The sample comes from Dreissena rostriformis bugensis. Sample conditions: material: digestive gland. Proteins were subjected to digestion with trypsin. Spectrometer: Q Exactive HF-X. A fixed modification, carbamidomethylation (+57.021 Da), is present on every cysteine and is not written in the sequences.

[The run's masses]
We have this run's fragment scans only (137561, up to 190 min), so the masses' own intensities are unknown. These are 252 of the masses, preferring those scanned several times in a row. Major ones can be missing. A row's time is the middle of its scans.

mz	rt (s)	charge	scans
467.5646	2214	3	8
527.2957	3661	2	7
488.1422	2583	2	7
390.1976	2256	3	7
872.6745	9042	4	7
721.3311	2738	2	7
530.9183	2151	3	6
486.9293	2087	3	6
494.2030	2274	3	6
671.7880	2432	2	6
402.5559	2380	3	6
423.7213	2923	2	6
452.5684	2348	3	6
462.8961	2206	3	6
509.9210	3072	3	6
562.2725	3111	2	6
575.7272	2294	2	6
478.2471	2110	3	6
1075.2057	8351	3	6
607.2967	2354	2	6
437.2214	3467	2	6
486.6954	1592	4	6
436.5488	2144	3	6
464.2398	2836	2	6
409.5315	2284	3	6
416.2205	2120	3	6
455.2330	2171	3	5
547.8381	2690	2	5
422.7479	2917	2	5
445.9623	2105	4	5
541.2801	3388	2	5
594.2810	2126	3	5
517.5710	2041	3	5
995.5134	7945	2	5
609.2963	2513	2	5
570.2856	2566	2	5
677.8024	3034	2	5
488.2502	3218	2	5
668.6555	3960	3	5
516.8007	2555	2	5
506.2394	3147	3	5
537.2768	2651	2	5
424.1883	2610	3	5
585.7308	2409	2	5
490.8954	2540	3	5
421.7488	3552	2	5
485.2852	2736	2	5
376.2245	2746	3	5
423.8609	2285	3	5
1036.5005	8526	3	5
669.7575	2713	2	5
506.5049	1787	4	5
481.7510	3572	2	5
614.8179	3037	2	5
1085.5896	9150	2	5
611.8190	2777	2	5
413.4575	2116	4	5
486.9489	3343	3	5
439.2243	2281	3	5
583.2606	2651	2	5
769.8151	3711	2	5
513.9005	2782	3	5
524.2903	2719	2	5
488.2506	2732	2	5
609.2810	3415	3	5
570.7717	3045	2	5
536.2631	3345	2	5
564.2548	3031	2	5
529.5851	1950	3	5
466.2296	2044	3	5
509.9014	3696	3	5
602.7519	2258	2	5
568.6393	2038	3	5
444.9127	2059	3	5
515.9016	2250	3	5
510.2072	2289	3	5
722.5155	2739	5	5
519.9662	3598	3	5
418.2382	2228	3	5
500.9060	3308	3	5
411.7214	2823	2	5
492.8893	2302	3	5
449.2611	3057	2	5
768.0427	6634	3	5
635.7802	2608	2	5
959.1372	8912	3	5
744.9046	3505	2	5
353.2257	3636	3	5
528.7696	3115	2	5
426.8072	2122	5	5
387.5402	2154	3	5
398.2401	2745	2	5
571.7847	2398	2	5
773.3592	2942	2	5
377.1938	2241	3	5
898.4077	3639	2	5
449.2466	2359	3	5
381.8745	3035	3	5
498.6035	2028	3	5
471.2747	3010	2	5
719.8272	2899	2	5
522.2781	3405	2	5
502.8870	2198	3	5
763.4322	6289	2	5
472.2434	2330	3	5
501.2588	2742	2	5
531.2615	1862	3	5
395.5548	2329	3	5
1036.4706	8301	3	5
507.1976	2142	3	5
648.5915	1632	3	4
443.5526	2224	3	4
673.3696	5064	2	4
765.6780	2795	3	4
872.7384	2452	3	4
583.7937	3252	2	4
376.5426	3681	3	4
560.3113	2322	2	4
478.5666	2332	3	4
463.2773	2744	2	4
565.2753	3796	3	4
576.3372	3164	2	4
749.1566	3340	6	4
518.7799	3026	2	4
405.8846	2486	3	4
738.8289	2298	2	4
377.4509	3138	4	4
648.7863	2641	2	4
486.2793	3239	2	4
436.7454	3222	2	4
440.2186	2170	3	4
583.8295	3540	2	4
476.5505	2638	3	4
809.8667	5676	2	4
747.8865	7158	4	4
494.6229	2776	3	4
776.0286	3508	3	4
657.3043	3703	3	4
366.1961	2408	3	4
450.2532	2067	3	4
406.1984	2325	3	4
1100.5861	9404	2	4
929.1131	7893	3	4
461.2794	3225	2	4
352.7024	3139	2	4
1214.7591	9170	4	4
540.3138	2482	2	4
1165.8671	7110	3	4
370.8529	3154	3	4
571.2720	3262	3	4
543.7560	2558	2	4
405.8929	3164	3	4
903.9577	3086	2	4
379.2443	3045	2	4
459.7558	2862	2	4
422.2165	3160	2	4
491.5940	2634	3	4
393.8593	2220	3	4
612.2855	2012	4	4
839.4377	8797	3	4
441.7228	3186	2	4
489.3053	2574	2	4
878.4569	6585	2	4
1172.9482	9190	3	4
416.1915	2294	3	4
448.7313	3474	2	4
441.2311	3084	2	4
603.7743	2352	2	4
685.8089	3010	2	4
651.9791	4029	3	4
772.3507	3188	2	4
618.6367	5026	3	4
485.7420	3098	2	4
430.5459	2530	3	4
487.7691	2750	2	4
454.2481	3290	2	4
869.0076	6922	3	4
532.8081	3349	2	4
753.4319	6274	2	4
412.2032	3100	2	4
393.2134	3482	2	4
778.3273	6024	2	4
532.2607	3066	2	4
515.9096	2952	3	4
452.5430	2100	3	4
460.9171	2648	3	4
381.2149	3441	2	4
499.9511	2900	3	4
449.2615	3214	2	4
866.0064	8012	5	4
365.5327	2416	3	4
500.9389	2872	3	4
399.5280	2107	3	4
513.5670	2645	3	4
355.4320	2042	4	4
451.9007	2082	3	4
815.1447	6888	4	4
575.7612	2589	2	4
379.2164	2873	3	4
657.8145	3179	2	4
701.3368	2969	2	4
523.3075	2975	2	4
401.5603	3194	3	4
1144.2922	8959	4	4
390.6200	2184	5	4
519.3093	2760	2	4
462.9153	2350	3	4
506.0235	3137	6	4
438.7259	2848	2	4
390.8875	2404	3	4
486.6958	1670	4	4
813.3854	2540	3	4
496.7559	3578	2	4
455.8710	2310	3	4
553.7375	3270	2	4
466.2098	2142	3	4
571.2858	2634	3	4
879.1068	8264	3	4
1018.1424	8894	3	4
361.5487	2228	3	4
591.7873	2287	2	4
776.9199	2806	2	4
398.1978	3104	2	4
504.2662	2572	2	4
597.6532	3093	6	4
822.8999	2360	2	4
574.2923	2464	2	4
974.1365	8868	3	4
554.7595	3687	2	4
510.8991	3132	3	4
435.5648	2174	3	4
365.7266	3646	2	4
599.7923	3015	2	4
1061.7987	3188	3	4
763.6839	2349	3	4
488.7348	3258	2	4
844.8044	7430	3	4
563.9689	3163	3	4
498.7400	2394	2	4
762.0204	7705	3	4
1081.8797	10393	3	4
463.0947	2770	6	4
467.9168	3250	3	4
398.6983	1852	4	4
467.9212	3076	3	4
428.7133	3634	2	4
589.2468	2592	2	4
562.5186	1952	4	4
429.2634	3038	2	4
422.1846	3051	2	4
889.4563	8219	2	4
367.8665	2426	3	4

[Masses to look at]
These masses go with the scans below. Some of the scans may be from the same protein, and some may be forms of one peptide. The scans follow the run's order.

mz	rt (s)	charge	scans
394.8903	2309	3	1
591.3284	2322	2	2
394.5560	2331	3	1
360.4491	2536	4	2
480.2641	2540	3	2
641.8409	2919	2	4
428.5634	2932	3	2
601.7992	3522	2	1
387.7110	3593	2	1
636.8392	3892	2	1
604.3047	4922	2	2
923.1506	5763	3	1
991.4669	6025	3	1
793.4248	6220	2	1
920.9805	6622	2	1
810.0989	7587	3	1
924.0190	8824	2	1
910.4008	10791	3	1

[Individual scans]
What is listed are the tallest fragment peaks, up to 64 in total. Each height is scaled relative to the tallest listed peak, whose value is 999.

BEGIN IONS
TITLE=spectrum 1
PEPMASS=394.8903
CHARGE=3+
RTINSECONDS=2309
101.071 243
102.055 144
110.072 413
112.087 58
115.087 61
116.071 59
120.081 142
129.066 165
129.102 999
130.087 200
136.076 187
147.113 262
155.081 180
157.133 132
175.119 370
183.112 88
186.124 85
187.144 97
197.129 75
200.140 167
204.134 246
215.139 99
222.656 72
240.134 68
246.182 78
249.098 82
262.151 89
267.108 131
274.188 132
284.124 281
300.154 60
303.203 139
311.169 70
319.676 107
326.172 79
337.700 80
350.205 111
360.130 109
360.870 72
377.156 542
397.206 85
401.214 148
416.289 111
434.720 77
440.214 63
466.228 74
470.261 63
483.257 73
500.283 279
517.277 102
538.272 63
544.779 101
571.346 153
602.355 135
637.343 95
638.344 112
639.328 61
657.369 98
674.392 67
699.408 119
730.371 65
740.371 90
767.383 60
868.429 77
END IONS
Best match: AKPGEPGELVGK picked at isotope +1 (0.99)
Source protein: Very long-chain fatty acid transport protein (DPMN_156776, A0A9D4J7V8, Dreissena polymorpha)
Peak annotations: y1-18 (129.102); PGE internal (284.124); y1 (147.113); y2 (204.134); y1-17 (130.087); b2 (200.140); immonium E (102.055); y3 (303.203); y6 (602.355); y7 (699.408); y4 (416.289); y7^2 (350.205); b2-17 (183.112); y2-18 (186.124); PGEL internal (397.206); y9-17^2 (434.720); b5-17 (466.228); b5 (483.257); GEL internal (300.154)

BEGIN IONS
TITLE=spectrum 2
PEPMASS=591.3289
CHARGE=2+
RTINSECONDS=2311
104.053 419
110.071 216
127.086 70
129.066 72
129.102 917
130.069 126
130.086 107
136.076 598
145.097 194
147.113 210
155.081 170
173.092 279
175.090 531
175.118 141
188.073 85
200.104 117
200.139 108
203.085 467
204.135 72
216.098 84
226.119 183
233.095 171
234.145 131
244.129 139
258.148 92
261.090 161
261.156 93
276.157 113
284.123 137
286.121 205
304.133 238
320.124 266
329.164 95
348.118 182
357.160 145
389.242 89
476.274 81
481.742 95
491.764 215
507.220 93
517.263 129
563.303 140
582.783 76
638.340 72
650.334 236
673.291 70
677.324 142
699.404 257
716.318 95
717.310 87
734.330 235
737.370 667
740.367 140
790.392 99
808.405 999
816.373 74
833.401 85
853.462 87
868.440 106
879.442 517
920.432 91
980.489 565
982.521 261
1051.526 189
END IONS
Best match: AKPGEPGELVGK (0.90)
Source protein: Very long-chain fatty acid transport protein (DPMN_156776, A0A9D4J7V8, Dreissena polymorpha)
Peak annotations: y1-18 (129.102); y10 (982.521); y7 (699.404); y10^2 (491.764); y1 (147.113); b2 (200.139); y1-17 (130.086); y9-17 (868.440); y2 (204.135)

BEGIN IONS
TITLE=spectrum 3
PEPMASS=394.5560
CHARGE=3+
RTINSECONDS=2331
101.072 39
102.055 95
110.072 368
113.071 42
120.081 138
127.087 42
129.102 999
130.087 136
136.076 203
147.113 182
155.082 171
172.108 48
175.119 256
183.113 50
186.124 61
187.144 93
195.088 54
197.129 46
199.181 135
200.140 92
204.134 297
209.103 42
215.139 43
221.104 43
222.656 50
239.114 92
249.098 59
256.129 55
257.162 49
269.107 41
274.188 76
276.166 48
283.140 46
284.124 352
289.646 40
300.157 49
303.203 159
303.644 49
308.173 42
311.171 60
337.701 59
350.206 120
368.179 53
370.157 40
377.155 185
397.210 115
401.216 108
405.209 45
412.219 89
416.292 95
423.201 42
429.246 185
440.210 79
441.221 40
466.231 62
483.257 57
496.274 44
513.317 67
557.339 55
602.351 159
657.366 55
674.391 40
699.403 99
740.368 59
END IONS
The same neutral mass as scan 2, in a different charge state and at about the same time. Recurring here: scan 2's b2, y1, y2 and y7.
Best match: AKPGEPGELVGK (0.99)
Source protein: Very long-chain fatty acid transport protein (DPMN_156776, A0A9D4J7V8, Dreissena polymorpha)
Peak annotations: y1-18 (129.102); PGE internal (284.124); y2 (204.134); y1 (147.113); y6 (602.351); y3 (303.203); y1-17 (130.087); y7^2 (350.206); PGEL internal (397.210); y7 (699.403); immonium E (102.055); y4 (416.292); b2 (200.140); KPGE internal (412.219); b5-17 (466.231); y2-18 (186.124); b5 (483.257); b2-17 (183.113); GEL internal (300.157); PGELV internal (496.274)

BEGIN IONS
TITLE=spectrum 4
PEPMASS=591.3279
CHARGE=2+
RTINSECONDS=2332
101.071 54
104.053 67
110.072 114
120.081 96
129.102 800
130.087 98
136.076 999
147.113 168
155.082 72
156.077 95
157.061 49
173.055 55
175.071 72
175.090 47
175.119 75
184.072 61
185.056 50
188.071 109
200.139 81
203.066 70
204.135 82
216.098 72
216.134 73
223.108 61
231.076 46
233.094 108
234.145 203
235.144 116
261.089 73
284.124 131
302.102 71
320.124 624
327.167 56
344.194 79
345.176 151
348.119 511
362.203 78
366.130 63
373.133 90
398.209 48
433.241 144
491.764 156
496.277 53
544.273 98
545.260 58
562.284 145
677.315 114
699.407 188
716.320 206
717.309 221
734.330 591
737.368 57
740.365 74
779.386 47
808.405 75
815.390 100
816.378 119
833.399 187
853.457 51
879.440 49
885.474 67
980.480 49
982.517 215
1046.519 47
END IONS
The same precursor as scan 2 and at about the same time. The peaks in common include scan 2's b2, y1, y2, y7, y10 and y10^2.
Best match: AKPGEPGELVGK (0.90)
Source protein: Very long-chain fatty acid transport protein (DPMN_156776, A0A9D4J7V8, Dreissena polymorpha)
Peak annotations: y1-18 (129.102); y10 (982.517); y7 (699.407); y1 (147.113); y10^2 (491.764); y1-17 (130.087); y2 (204.135); b2 (200.139); y9 (885.474)

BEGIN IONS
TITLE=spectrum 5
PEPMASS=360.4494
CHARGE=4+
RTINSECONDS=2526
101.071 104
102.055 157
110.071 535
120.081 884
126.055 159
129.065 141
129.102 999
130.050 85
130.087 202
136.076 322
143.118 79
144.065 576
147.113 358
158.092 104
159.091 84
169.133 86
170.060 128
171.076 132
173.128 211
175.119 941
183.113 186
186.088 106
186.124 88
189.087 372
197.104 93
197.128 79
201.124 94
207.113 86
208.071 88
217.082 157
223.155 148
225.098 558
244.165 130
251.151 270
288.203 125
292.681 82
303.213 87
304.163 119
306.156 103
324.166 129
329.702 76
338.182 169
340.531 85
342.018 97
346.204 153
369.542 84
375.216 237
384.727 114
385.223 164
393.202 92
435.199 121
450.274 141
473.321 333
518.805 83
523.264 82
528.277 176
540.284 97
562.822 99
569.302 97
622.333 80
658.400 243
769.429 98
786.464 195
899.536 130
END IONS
Best match: DTVSHIQGQIGKR (0.99)
Source protein: Glycogen [starch] synthase (DPMN_010027, A0A9D4N0R5, Dreissena polymorpha)
Peak annotations: y1 (175.119); immonium H (110.071); a2 (189.087); y4 (473.321); y6 (658.400); y10^3 (375.216); y7 (786.464); SHI internal (338.182); y7-17^2 (385.223); b2 (217.082); y9^3 (346.204); y8^2 (450.274); y8 (899.536); VSH internal (324.166); immonium Q (101.071); y1-17 (158.092); VSH-18 internal (306.156); y7-17 (769.429); y2 (303.213); y9^2 (518.805); y5-17^2 (292.681); y6^2 (329.702)

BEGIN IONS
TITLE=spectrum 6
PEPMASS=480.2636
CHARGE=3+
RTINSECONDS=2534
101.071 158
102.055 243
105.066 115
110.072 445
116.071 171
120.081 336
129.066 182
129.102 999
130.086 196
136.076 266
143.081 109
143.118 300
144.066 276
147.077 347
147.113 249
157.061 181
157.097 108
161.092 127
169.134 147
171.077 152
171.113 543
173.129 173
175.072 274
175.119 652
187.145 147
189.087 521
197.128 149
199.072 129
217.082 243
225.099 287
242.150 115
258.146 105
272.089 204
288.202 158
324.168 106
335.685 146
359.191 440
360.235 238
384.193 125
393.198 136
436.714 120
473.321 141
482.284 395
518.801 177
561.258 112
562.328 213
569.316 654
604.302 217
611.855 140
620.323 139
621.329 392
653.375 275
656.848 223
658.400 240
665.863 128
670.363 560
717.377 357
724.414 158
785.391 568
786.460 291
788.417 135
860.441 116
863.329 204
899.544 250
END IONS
The same neutral mass as scan 5, at another charge and at about the same time. Shared peaks include scan 5's b2, y1, y4, y6, y7, y8 and y9^2.
Best match: DTVSHIQGQIGKR (0.99)
Source protein: Glycogen [starch] synthase (DPMN_010027, A0A9D4N0R5, Dreissena polymorpha)
Peak annotations: y1 (175.119); a2 (189.087); immonium H (110.072); y7 (786.460); y12-18^2 (653.375); y8 (899.544); b2 (217.082); y6 (658.400); y3 (360.235); y9^2 (518.801); immonium Q (101.071); y4 (473.321); y11^2 (611.855); b2-18 (199.072); VSH internal (324.168)

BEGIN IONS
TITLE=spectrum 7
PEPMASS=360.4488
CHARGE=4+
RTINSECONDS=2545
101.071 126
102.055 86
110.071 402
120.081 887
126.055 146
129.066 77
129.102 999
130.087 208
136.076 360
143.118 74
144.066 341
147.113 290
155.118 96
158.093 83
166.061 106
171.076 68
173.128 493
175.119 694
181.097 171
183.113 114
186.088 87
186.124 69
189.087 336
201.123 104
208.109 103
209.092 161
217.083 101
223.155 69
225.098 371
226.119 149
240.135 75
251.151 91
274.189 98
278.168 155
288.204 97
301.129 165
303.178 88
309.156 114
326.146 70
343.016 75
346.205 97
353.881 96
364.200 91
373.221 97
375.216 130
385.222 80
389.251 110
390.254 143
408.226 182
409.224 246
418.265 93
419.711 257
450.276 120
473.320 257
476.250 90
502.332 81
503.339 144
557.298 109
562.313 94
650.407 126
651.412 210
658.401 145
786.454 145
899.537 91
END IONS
Same precursor as scan 5 and at about the same time. Recurring here: scan 5's y1, y4, y6, y7, y8, y8^2, y9^3 and y10^3.
Best match: DTVSHIQGQIGKR (0.99)
Source protein: Glycogen [starch] synthase (DPMN_010027, A0A9D4N0R5, Dreissena polymorpha)
Peak annotations: y1 (175.119); immonium H (110.071); a2 (189.087); y4 (473.320); b8^2 (419.711); y7 (786.454); y6 (658.401); y10^3 (375.216); immonium Q (101.071); y8^2 (450.276); b2 (217.083); y9^3 (346.205); y10^2 (562.313); y8 (899.537); y1-17 (158.093); y7-17^2 (385.222)

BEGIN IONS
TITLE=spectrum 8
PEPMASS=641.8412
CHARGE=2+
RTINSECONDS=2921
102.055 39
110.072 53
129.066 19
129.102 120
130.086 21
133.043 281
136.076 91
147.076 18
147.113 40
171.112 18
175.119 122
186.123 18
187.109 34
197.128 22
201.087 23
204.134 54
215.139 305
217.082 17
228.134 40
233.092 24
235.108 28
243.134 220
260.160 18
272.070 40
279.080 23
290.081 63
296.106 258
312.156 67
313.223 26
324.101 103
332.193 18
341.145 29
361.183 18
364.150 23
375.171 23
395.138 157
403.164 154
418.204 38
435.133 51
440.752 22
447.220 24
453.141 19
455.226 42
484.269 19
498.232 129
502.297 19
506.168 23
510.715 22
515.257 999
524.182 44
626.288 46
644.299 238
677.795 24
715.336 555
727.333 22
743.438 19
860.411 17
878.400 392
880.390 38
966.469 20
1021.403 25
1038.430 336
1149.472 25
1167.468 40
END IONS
Compared with scan 7, the neutral mass is about 156.10 Da lighter. Shared peaks include that scan's b2. Shifted by that mass, divided by the ion's charge: that scan's y6 to 502.297 (y5 here), y8 to 743.438 (y7 here), y10^2 to 484.269 (y9^2 here).
Best match: DTVSHIQGQIGK (0.90)
Source protein: Glycogen [starch] synthase (DPMN_010027, A0A9D4N0R5, Dreissena polymorpha)
Peak annotations: y1-18 (129.102); y2 (204.134); immonium H (110.072); y1 (147.113); y2-17 (187.109); y8^2 (440.752); y1-17 (130.086); b9 (966.469); y7 (743.438); y5 (502.297); y9^2 (484.269); y2-18 (186.123); b2 (217.082)

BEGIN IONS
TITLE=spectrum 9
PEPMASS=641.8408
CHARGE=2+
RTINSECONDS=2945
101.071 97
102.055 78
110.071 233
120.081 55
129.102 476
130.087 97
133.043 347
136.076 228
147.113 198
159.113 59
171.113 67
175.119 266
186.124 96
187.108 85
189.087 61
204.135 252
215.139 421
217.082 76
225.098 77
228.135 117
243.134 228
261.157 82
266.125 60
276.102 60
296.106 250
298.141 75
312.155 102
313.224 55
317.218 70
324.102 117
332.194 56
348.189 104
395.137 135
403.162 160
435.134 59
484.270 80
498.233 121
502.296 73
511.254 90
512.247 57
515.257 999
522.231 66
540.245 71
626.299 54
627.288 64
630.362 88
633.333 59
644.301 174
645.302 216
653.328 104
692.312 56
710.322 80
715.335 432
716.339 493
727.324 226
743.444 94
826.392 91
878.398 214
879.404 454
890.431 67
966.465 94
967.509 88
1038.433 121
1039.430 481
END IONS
Same precursor as scan 8 and at about the same time. The peaks in common include that scan's b2, b9, y1, y2, y5, y7 and y9^2.
Best match: DTVSHIQGQIGK (0.99)
Source protein: Glycogen [starch] synthase (DPMN_010027, A0A9D4N0R5, Dreissena polymorpha)
Peak annotations: y1-18 (129.102); y2 (204.135); immonium H (110.071); y1 (147.113); b6 (653.328); y1-17 (130.087); immonium Q (101.071); y2-18 (186.124); y7 (743.444); b9 (966.465); y6 (630.362); y2-17 (187.108); y9^2 (484.270); b2 (217.082); b3-18 (298.141); y5 (502.296); b5 (540.245); y3 (317.218); b5-18 (522.231); a2 (189.087); p-17^2 (633.333); a5 (512.247)
Likely interfering peptide: TQHQNTIM[Oxidation]QVSEYSGGK, charge 3, m/z 641.97; its peaks: y3 (261.157); y4 (348.189); y5 (511.254); b6 (710.322); y7 (727.324); y8 (826.392)

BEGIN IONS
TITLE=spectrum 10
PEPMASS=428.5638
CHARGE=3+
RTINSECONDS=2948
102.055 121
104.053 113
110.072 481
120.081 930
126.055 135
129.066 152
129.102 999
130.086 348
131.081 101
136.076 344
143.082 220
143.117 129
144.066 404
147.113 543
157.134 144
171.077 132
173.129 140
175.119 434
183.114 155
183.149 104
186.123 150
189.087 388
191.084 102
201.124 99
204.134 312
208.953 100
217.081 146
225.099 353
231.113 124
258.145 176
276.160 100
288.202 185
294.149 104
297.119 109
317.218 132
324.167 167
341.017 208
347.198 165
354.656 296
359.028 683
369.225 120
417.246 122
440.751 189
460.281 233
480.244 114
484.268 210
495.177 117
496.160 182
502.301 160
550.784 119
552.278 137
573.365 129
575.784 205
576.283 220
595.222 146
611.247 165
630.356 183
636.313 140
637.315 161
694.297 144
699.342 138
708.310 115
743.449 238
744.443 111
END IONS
Best match: DTVSHIQGQIGK picked at isotope +1 (0.99)
Source protein: Glycogen [starch] synthase (DPMN_010027, A0A9D4N0R5, Dreissena polymorpha)
Peak annotations: y1-18 (129.102); y1 (147.113); immonium H (110.072); a2 (189.087); y1-17 (130.086); y2 (204.134); y9^2 (484.268); y8^2 (440.751); y6 (630.356); VSH internal (324.167); y5 (502.301); y2-18 (186.123); b2 (217.081); y3 (317.218)

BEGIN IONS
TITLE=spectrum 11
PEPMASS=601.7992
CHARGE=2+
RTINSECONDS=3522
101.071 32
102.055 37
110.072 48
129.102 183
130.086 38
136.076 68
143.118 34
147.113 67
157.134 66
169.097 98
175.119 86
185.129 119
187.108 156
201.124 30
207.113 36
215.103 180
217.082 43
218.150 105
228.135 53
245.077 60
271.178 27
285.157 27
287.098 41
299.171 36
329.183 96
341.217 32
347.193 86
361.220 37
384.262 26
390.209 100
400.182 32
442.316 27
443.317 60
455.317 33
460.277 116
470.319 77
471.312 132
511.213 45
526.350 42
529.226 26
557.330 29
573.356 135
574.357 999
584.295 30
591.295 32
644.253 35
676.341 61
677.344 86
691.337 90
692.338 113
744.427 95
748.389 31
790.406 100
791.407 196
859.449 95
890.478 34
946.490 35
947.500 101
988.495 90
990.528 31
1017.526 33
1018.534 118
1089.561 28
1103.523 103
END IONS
Best match: VDEDGNIIEAK (0.99)
Source protein: NIF system FeS cluster assembly NifU N-terminal domain-containing protein (DPMN_051085, A0A9D4CH94, Dreissena polymorpha)
Peak annotations: y1-18 (129.102); b2 (215.103); a2 (187.108); y5 (573.356); y4 (460.277); y2 (218.150); y10 (1103.523); y3-18 (329.183); y8 (859.449); y7 (744.427); y9 (988.495); y3 (347.193); y1 (147.113); DGN internal (287.098); y1-17 (130.086); immonium E (102.055); DGNI internal (400.182); NII internal (341.217); y2-17 (201.124); GNI internal (285.157)

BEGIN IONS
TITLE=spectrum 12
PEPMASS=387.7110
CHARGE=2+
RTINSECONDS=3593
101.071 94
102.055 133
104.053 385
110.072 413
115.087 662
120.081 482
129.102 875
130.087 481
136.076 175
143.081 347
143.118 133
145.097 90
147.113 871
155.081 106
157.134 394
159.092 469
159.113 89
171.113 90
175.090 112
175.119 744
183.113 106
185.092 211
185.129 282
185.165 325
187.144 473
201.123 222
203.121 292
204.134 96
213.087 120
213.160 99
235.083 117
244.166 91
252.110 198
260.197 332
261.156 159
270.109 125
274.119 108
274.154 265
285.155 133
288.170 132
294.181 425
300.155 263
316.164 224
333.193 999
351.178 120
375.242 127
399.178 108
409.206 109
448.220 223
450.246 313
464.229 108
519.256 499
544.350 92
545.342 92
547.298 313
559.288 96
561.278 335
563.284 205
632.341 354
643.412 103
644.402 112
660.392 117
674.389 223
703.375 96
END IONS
Best match: AALADWK (0.95)
Source protein: NIF system FeS cluster assembly NifU N-terminal domain-containing protein (DPMN_051085, A0A9D4CH94, Dreissena polymorpha)
Peak annotations: y2 (333.193); y1-18 (129.102); y1 (147.113); a2 (115.087); y4 (519.256); y1-17 (130.087); immonium W (159.092); y5 (632.341); b2 (143.081); LAD internal (300.155); y2-17 (316.164); y3 (448.220); y6 (703.375)

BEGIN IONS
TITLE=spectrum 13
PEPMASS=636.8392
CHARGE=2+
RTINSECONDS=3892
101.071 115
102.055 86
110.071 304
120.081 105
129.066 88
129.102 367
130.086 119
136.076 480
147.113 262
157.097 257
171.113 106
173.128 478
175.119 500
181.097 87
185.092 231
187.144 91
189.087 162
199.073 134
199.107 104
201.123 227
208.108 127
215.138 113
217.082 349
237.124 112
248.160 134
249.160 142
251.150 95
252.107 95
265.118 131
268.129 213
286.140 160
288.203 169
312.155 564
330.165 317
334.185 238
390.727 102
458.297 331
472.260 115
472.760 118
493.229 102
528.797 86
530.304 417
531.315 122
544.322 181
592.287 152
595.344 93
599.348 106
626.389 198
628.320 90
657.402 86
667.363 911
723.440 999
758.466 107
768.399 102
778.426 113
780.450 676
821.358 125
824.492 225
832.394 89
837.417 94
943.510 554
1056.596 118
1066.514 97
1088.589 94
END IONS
Best match: SPTYTPPAPITK (0.90)
Source protein: Very long-chain fatty acid transport protein (DPMN_156776, A0A9D4J7V8, Dreissena polymorpha)
Peak annotations: y7 (723.440); immonium Y (136.076); y1-18 (129.102); y4 (458.297); y1 (147.113); a2 (157.097); b2 (185.092); y8 (824.492); b3-18 (268.129); y6 (626.389); b3 (286.140); y2 (248.160); y1-17 (130.086); y10 (1088.589)

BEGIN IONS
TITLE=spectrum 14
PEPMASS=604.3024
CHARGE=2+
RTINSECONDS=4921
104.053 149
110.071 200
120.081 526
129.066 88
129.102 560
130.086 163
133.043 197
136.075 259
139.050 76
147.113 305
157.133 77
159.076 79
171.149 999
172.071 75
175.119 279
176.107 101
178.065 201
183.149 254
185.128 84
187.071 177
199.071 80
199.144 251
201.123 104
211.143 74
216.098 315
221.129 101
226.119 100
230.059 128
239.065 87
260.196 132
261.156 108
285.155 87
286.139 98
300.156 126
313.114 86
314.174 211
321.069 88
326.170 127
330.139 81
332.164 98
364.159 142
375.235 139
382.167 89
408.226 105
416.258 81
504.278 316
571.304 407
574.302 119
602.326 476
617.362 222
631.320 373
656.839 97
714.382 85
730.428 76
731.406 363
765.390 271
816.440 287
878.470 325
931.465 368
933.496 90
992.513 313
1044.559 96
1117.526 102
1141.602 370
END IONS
Best match: TNNFNIESLR (0.90)
Source protein: Glycogen [starch] synthase (DPMN_010027, A0A9D4N0R5, Dreissena polymorpha)
Peak annotations: immonium F (120.081); y6 (731.406); y7 (878.470); y4 (504.278); b2 (216.098); y8 (992.513); y1 (175.119); y5 (617.362); y3 (375.235); b3-17 (313.114); y6-17 (714.382); b3 (330.139); b2-17 (199.071)

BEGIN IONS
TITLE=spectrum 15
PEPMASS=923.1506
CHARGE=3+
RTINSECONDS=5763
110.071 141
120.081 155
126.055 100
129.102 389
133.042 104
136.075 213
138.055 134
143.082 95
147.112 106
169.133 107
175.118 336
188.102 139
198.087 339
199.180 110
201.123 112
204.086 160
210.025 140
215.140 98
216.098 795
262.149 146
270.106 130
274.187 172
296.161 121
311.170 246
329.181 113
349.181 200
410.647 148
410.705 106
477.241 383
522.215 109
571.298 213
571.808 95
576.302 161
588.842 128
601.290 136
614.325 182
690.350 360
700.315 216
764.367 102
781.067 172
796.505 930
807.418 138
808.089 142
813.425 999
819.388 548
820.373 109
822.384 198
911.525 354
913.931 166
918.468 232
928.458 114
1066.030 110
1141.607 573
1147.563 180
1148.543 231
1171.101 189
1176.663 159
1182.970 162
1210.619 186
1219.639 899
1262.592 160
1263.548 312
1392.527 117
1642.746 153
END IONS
Best match: NTLPPICTHNVIDDHKDPILNALR picked at isotope +1 (0.90)
Source protein: Glycogen [starch] synthase (DPMN_010027, A0A9D4N0R5, Dreissena polymorpha)
Peak annotations: y21^3 (813.425); y7 (796.505); y21^2 (1219.639); b2 (216.098); y8 (911.525); b2-18 (198.087); y1 (175.118); b3-18 (311.170); b10 (1148.543); y20^2 (1171.101); y21-18^2 (1210.619); b20^2 (1147.563); y10 (1176.663); immonium H (110.071); a2 (188.102); y10^2 (588.842); b16^2 (928.458); b3 (329.181); y18^2 (1066.030); immonium C(cam) (133.042)

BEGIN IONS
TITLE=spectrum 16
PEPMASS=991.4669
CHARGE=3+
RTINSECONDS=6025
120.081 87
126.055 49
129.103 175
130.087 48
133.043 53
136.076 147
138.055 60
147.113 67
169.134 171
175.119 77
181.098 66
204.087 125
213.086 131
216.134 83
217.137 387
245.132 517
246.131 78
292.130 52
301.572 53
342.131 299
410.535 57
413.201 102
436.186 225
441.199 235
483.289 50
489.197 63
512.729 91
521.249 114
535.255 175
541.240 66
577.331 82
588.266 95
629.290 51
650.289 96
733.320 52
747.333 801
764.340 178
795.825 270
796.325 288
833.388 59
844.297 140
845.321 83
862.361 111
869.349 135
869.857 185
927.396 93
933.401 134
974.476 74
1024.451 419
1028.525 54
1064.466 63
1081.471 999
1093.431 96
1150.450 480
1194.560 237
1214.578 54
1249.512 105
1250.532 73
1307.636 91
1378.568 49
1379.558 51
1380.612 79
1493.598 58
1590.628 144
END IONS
Best match: SKAPVSTDELGEQYCLIGPYNESCVR (0.99)
Source protein: Glycogen [starch] synthase (DPMN_010027, A0A9D4N0R5, Dreissena polymorpha)
Peak annotations: y9 (1081.471); y8 (1024.451); y10 (1194.560); y6 (764.340); immonium Y (136.076); y4 (521.249); y5 (650.289); y7 (927.396); y11 (1307.636); y8^2 (512.729); b2 (216.134); y1 (175.119); y9^2 (541.240); b10 (1028.525); b12 (1214.578); immonium C(cam) (133.043); b5 (483.289)
Likely interfering peptide: IMFPDEVGCADPDVCEK, charge 2, m/z 991.42; its peaks: y1 (147.113); b2 (245.132); y3 (436.186); y4 (535.255); b6 (733.320); y6 (747.333); y7 (862.361); y8 (933.401); y9 (1093.431); y10 (1150.450); y11 (1249.512); y12 (1378.568)

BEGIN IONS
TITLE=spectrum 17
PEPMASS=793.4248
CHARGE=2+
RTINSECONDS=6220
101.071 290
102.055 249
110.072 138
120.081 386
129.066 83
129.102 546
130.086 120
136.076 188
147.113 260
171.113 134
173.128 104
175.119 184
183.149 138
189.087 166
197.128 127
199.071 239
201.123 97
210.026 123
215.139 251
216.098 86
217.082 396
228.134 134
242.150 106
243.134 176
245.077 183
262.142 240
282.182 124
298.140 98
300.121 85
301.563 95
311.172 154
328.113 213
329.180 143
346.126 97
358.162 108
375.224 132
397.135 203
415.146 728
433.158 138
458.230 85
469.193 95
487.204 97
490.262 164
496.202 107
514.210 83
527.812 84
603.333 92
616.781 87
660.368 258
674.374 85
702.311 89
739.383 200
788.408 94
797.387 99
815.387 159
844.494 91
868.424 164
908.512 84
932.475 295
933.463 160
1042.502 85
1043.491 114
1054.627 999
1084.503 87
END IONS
Best match: DTESVPLAIGLTNQK (0.99)
Source protein: RRM domain-containing protein (DPMN_126386, A0A9D4H017, Dreissena polymorpha)
Peak annotations: y10 (1054.627); b4-18 (415.146); y1-18 (129.102); b2 (217.082); immonium Q (101.071); y1 (147.113); y6 (660.368); immonium E (102.055); b2-18 (199.071); b3-18 (328.113); a2 (189.087); y4 (490.262); LTN-18 internal (311.172); LTN internal (329.180); b4 (433.158); PLA internal (282.182); y1-17 (130.086); AIG internal (242.150); b3 (346.126); y8 (844.494); y10^2 (527.812); b5-18 (514.210)

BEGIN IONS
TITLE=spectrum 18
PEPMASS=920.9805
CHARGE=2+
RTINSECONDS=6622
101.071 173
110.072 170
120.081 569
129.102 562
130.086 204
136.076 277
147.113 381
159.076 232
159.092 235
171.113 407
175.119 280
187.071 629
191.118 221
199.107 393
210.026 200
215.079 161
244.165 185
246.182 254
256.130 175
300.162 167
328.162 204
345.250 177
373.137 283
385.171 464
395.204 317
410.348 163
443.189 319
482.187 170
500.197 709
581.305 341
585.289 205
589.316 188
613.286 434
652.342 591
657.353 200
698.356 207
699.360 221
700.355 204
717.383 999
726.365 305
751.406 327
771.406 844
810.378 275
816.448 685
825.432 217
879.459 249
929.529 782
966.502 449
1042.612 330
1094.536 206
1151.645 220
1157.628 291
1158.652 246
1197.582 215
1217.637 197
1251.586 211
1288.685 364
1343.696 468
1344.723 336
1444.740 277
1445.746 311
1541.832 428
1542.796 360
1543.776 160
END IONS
Best match: GEIPTGEDILVQEDVVK (0.99)
Source protein: Glycogen [starch] synthase (DPMN_010027, A0A9D4N0R5, Dreissena polymorpha)
Peak annotations: y6 (717.383); y14^2 (771.406); y8 (929.529); PTGED internal (500.197); y7 (816.448); b2 (187.071); y1-18 (129.102); y12 (1343.696); PTGE internal (385.171); PTGEDI internal (613.286); y14 (1541.832); y1 (147.113); y9 (1042.612); y13+i (1445.746); y10 (1157.628); QED internal (373.137); y13 (1444.740); y2 (246.182); a2 (159.076); y6-18 (699.360); y1-17 (130.086); y6-17 (700.355); y5 (589.316); y3 (345.250); PTG internal (256.130); immonium Q (101.071)

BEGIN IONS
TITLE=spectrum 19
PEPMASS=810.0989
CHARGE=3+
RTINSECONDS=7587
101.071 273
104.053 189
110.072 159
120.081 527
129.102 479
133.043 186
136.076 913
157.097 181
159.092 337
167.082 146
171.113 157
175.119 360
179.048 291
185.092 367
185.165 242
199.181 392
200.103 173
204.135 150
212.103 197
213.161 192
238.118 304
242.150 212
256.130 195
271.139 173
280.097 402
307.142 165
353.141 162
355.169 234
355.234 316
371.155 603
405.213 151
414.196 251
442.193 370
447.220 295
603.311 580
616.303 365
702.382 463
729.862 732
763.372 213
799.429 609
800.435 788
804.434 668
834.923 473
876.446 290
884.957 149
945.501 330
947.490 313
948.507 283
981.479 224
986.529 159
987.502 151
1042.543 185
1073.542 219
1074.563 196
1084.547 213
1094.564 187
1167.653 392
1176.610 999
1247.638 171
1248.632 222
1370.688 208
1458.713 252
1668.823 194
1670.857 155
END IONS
Best match: IIQAAYVPLPNYHALFPESQR picked at isotope +1 (0.99)
Source protein: RRM domain-containing protein (DPMN_126386, A0A9D4H017, Dreissena polymorpha)
Peak annotations: immonium Y (136.076); y12^2 (729.862); immonium F (120.081); y14^2 (834.923); a2 (199.181); PESQ internal (442.193); y5 (616.303); y1 (175.119); b3 (355.234); y8 (947.490); y7 (876.446); immonium Q (101.071); y12 (1458.713); y6 (763.372); y9 (1084.547); y14 (1668.823); QAA internal (271.139); immonium H (110.072); AAYV internal (405.213)

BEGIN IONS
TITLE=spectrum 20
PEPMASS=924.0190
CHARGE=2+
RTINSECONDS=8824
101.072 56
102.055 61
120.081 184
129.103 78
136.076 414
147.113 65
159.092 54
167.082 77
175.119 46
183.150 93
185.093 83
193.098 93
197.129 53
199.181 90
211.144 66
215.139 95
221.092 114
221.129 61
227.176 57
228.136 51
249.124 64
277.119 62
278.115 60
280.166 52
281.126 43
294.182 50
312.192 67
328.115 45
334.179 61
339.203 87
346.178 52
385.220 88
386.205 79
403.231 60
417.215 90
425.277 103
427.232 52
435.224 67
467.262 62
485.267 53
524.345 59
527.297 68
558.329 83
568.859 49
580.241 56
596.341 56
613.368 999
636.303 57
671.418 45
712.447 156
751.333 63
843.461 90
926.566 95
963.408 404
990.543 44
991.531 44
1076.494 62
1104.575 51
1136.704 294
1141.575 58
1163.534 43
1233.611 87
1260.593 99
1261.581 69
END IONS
Best match: GYLTFEPITLVPIQQK (0.99)
Source protein: Peptidase M24 C-terminal domain-containing protein (DPMN_165432, A0A9D4IT88, Dreissena polymorpha)
Peak annotations: y5 (613.368); immonium Y (136.076); y10 (1136.704); immonium F (120.081); y6 (712.447); b2 (221.092); PITL internal (425.277); LT internal (215.139); y8 (926.566); PI-28 internal (183.150); a2 (193.098); b4-18 (417.215); y3-18 (385.220); PIQ internal (339.203); y3-17 (386.205); y1-18 (129.103); b4 (435.224); PIT internal (312.192); PI internal (211.144); y1 (147.113); TF internal (249.124); PIQQ internal (467.262); FE internal (277.119); immonium E (102.055); TF-28 internal (221.129); b3 (334.179); y3 (403.231); PITLV internal (524.345); y5-17 (596.341); immonium Q (101.072); VP internal (197.129); PIT-18 internal (294.182); y10^2 (568.859)

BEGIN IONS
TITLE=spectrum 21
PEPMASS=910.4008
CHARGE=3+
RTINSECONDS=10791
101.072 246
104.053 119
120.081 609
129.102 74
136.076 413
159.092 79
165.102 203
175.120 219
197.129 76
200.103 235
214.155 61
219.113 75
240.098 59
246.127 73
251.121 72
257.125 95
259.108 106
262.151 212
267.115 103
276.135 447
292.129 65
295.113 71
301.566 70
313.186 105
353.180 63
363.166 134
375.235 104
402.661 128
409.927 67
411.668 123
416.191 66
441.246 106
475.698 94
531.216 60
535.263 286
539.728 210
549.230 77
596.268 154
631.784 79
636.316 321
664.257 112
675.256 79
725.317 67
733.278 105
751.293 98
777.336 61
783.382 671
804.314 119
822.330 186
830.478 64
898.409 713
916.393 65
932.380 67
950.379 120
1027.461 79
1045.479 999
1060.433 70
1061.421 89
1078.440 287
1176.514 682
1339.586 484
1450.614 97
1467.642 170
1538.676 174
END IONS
Best match: FQSADDSAQQLAQYMFDFTCLSR (0.99)
Source protein: Glycogen [starch] synthase (DPMN_010027, A0A9D4N0R5, Dreissena polymorpha)
Peak annotations: y8 (1045.479); y7 (898.409); y9 (1176.514); y6 (783.382); immonium F (120.081); y10 (1339.586); b2 (276.135); immonium Y (136.076); y5 (636.316); b10 (1078.440); y4 (535.263); immonium Q (101.072); AQ internal (200.103); y1 (175.120); y2 (262.151); b8 (822.330); y12 (1538.676); y11 (1467.642); b3 (363.166); b9 (950.379); b8-18 (804.314); immonium M (104.053); b6 (664.257); b2-17 (259.108); AQQL internal (441.246); QLA internal (313.186); b7-18 (733.278); y3 (375.235); YM-28 internal (267.115); b7 (751.293); y11-17 (1450.614); QQ internal (257.125); b10-17 (1061.421); y8-18 (1027.461); b5 (549.230); YM internal (295.113); b10-18 (1060.433); b9-18 (932.380); y11-18^2 (725.317); b4-18 (416.191); QY internal (292.129); b5-18 (531.216)

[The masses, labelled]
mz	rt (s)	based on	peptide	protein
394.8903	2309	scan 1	AKPGEPGELVGK picked at isotope +1	Very long-chain fatty acid transport protein (A0A9D4J7V8)
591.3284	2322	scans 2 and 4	AKPGEPGELVGK	Very long-chain fatty acid transport protein (A0A9D4J7V8)
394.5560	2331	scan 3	AKPGEPGELVGK	Very long-chain fatty acid transport protein (A0A9D4J7V8)
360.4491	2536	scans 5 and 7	DTVSHIQGQIGKR	Glycogen [starch] synthase (A0A9D4N0R5)
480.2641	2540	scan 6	DTVSHIQGQIGKR	Glycogen [starch] synthase (A0A9D4N0R5)
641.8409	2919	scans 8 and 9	DTVSHIQGQIGK	Glycogen [starch] synthase (A0A9D4N0R5)
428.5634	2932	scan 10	DTVSHIQGQIGK picked at isotope +1	Glycogen [starch] synthase (A0A9D4N0R5)
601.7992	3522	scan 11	VDEDGNIIEAK	NIF system FeS cluster assembly NifU N-terminal domain-containing protein (A0A9D4CH94)
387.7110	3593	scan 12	AALADWK	NIF system FeS cluster assembly NifU N-terminal domain-containing protein (A0A9D4CH94)
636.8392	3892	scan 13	SPTYTPPAPITK	Very long-chain fatty acid transport protein (A0A9D4J7V8)
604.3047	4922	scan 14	TNNFNIESLR	Glycogen [starch] synthase (A0A9D4N0R5)
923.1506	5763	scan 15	NTLPPICTHNVIDDHKDPILNALR picked at isotope +1	Glycogen [starch] synthase (A0A9D4N0R5)
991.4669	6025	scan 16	SKAPVSTDELGEQYCLIGPYNESCVR	Glycogen [starch] synthase (A0A9D4N0R5)
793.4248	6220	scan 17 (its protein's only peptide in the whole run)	DTESVPLAIGLTNQK	RRM domain-containing protein (A0A9D4H017) (rests on one peptide)
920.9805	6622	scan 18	GEIPTGEDILVQEDVVK	Glycogen [starch] synthase (A0A9D4N0R5)
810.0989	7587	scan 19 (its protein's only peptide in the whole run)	IIQAAYVPLPNYHALFPESQR picked at isotope +1	RRM domain-containing protein (A0A9D4H017) (rests on one peptide)
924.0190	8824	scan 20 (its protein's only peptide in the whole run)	GYLTFEPITLVPIQQK	Peptidase M24 C-terminal domain-containing protein (A0A9D4IT88) (rests on one peptide)
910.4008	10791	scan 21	FQSADDSAQQLAQYMFDFTCLSR	Glycogen [starch] synthase (A0A9D4N0R5)

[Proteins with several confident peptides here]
- Scans 1, 2, 3, 4 and 13: 2 peptides of Very long-chain fatty acid transport protein (DPMN_156776, A0A9D4J7V8, Dreissena polymorpha). These scans cover residues 243-254 and 456-467 of its 661 residues.
- Scans 5, 6, 7, 8, 9, 10, 14, 15, 16, 18 and 21: 7 peptides of Glycogen [starch] synthase (DPMN_010027, A0A9D4N0R5, Dreissena polymorpha). These scans cover residues 9-34, 332-341, 351-363, 371-387, 398-421 and 517-539 of its 636 residues.
- Scans 11 and 12: 2 peptides of NIF system FeS cluster assembly NifU N-terminal domain-containing protein (DPMN_051085, A0A9D4CH94, Dreissena polymorpha). These scans cover residues 13-23 and 82-88 of its 97 residues.
- Scans 17 and 19: 2 peptides of RRM domain-containing protein (DPMN_126386, A0A9D4H017, Dreissena polymorpha). These scans cover residues 186-200 and 474-494 of its 523 residues.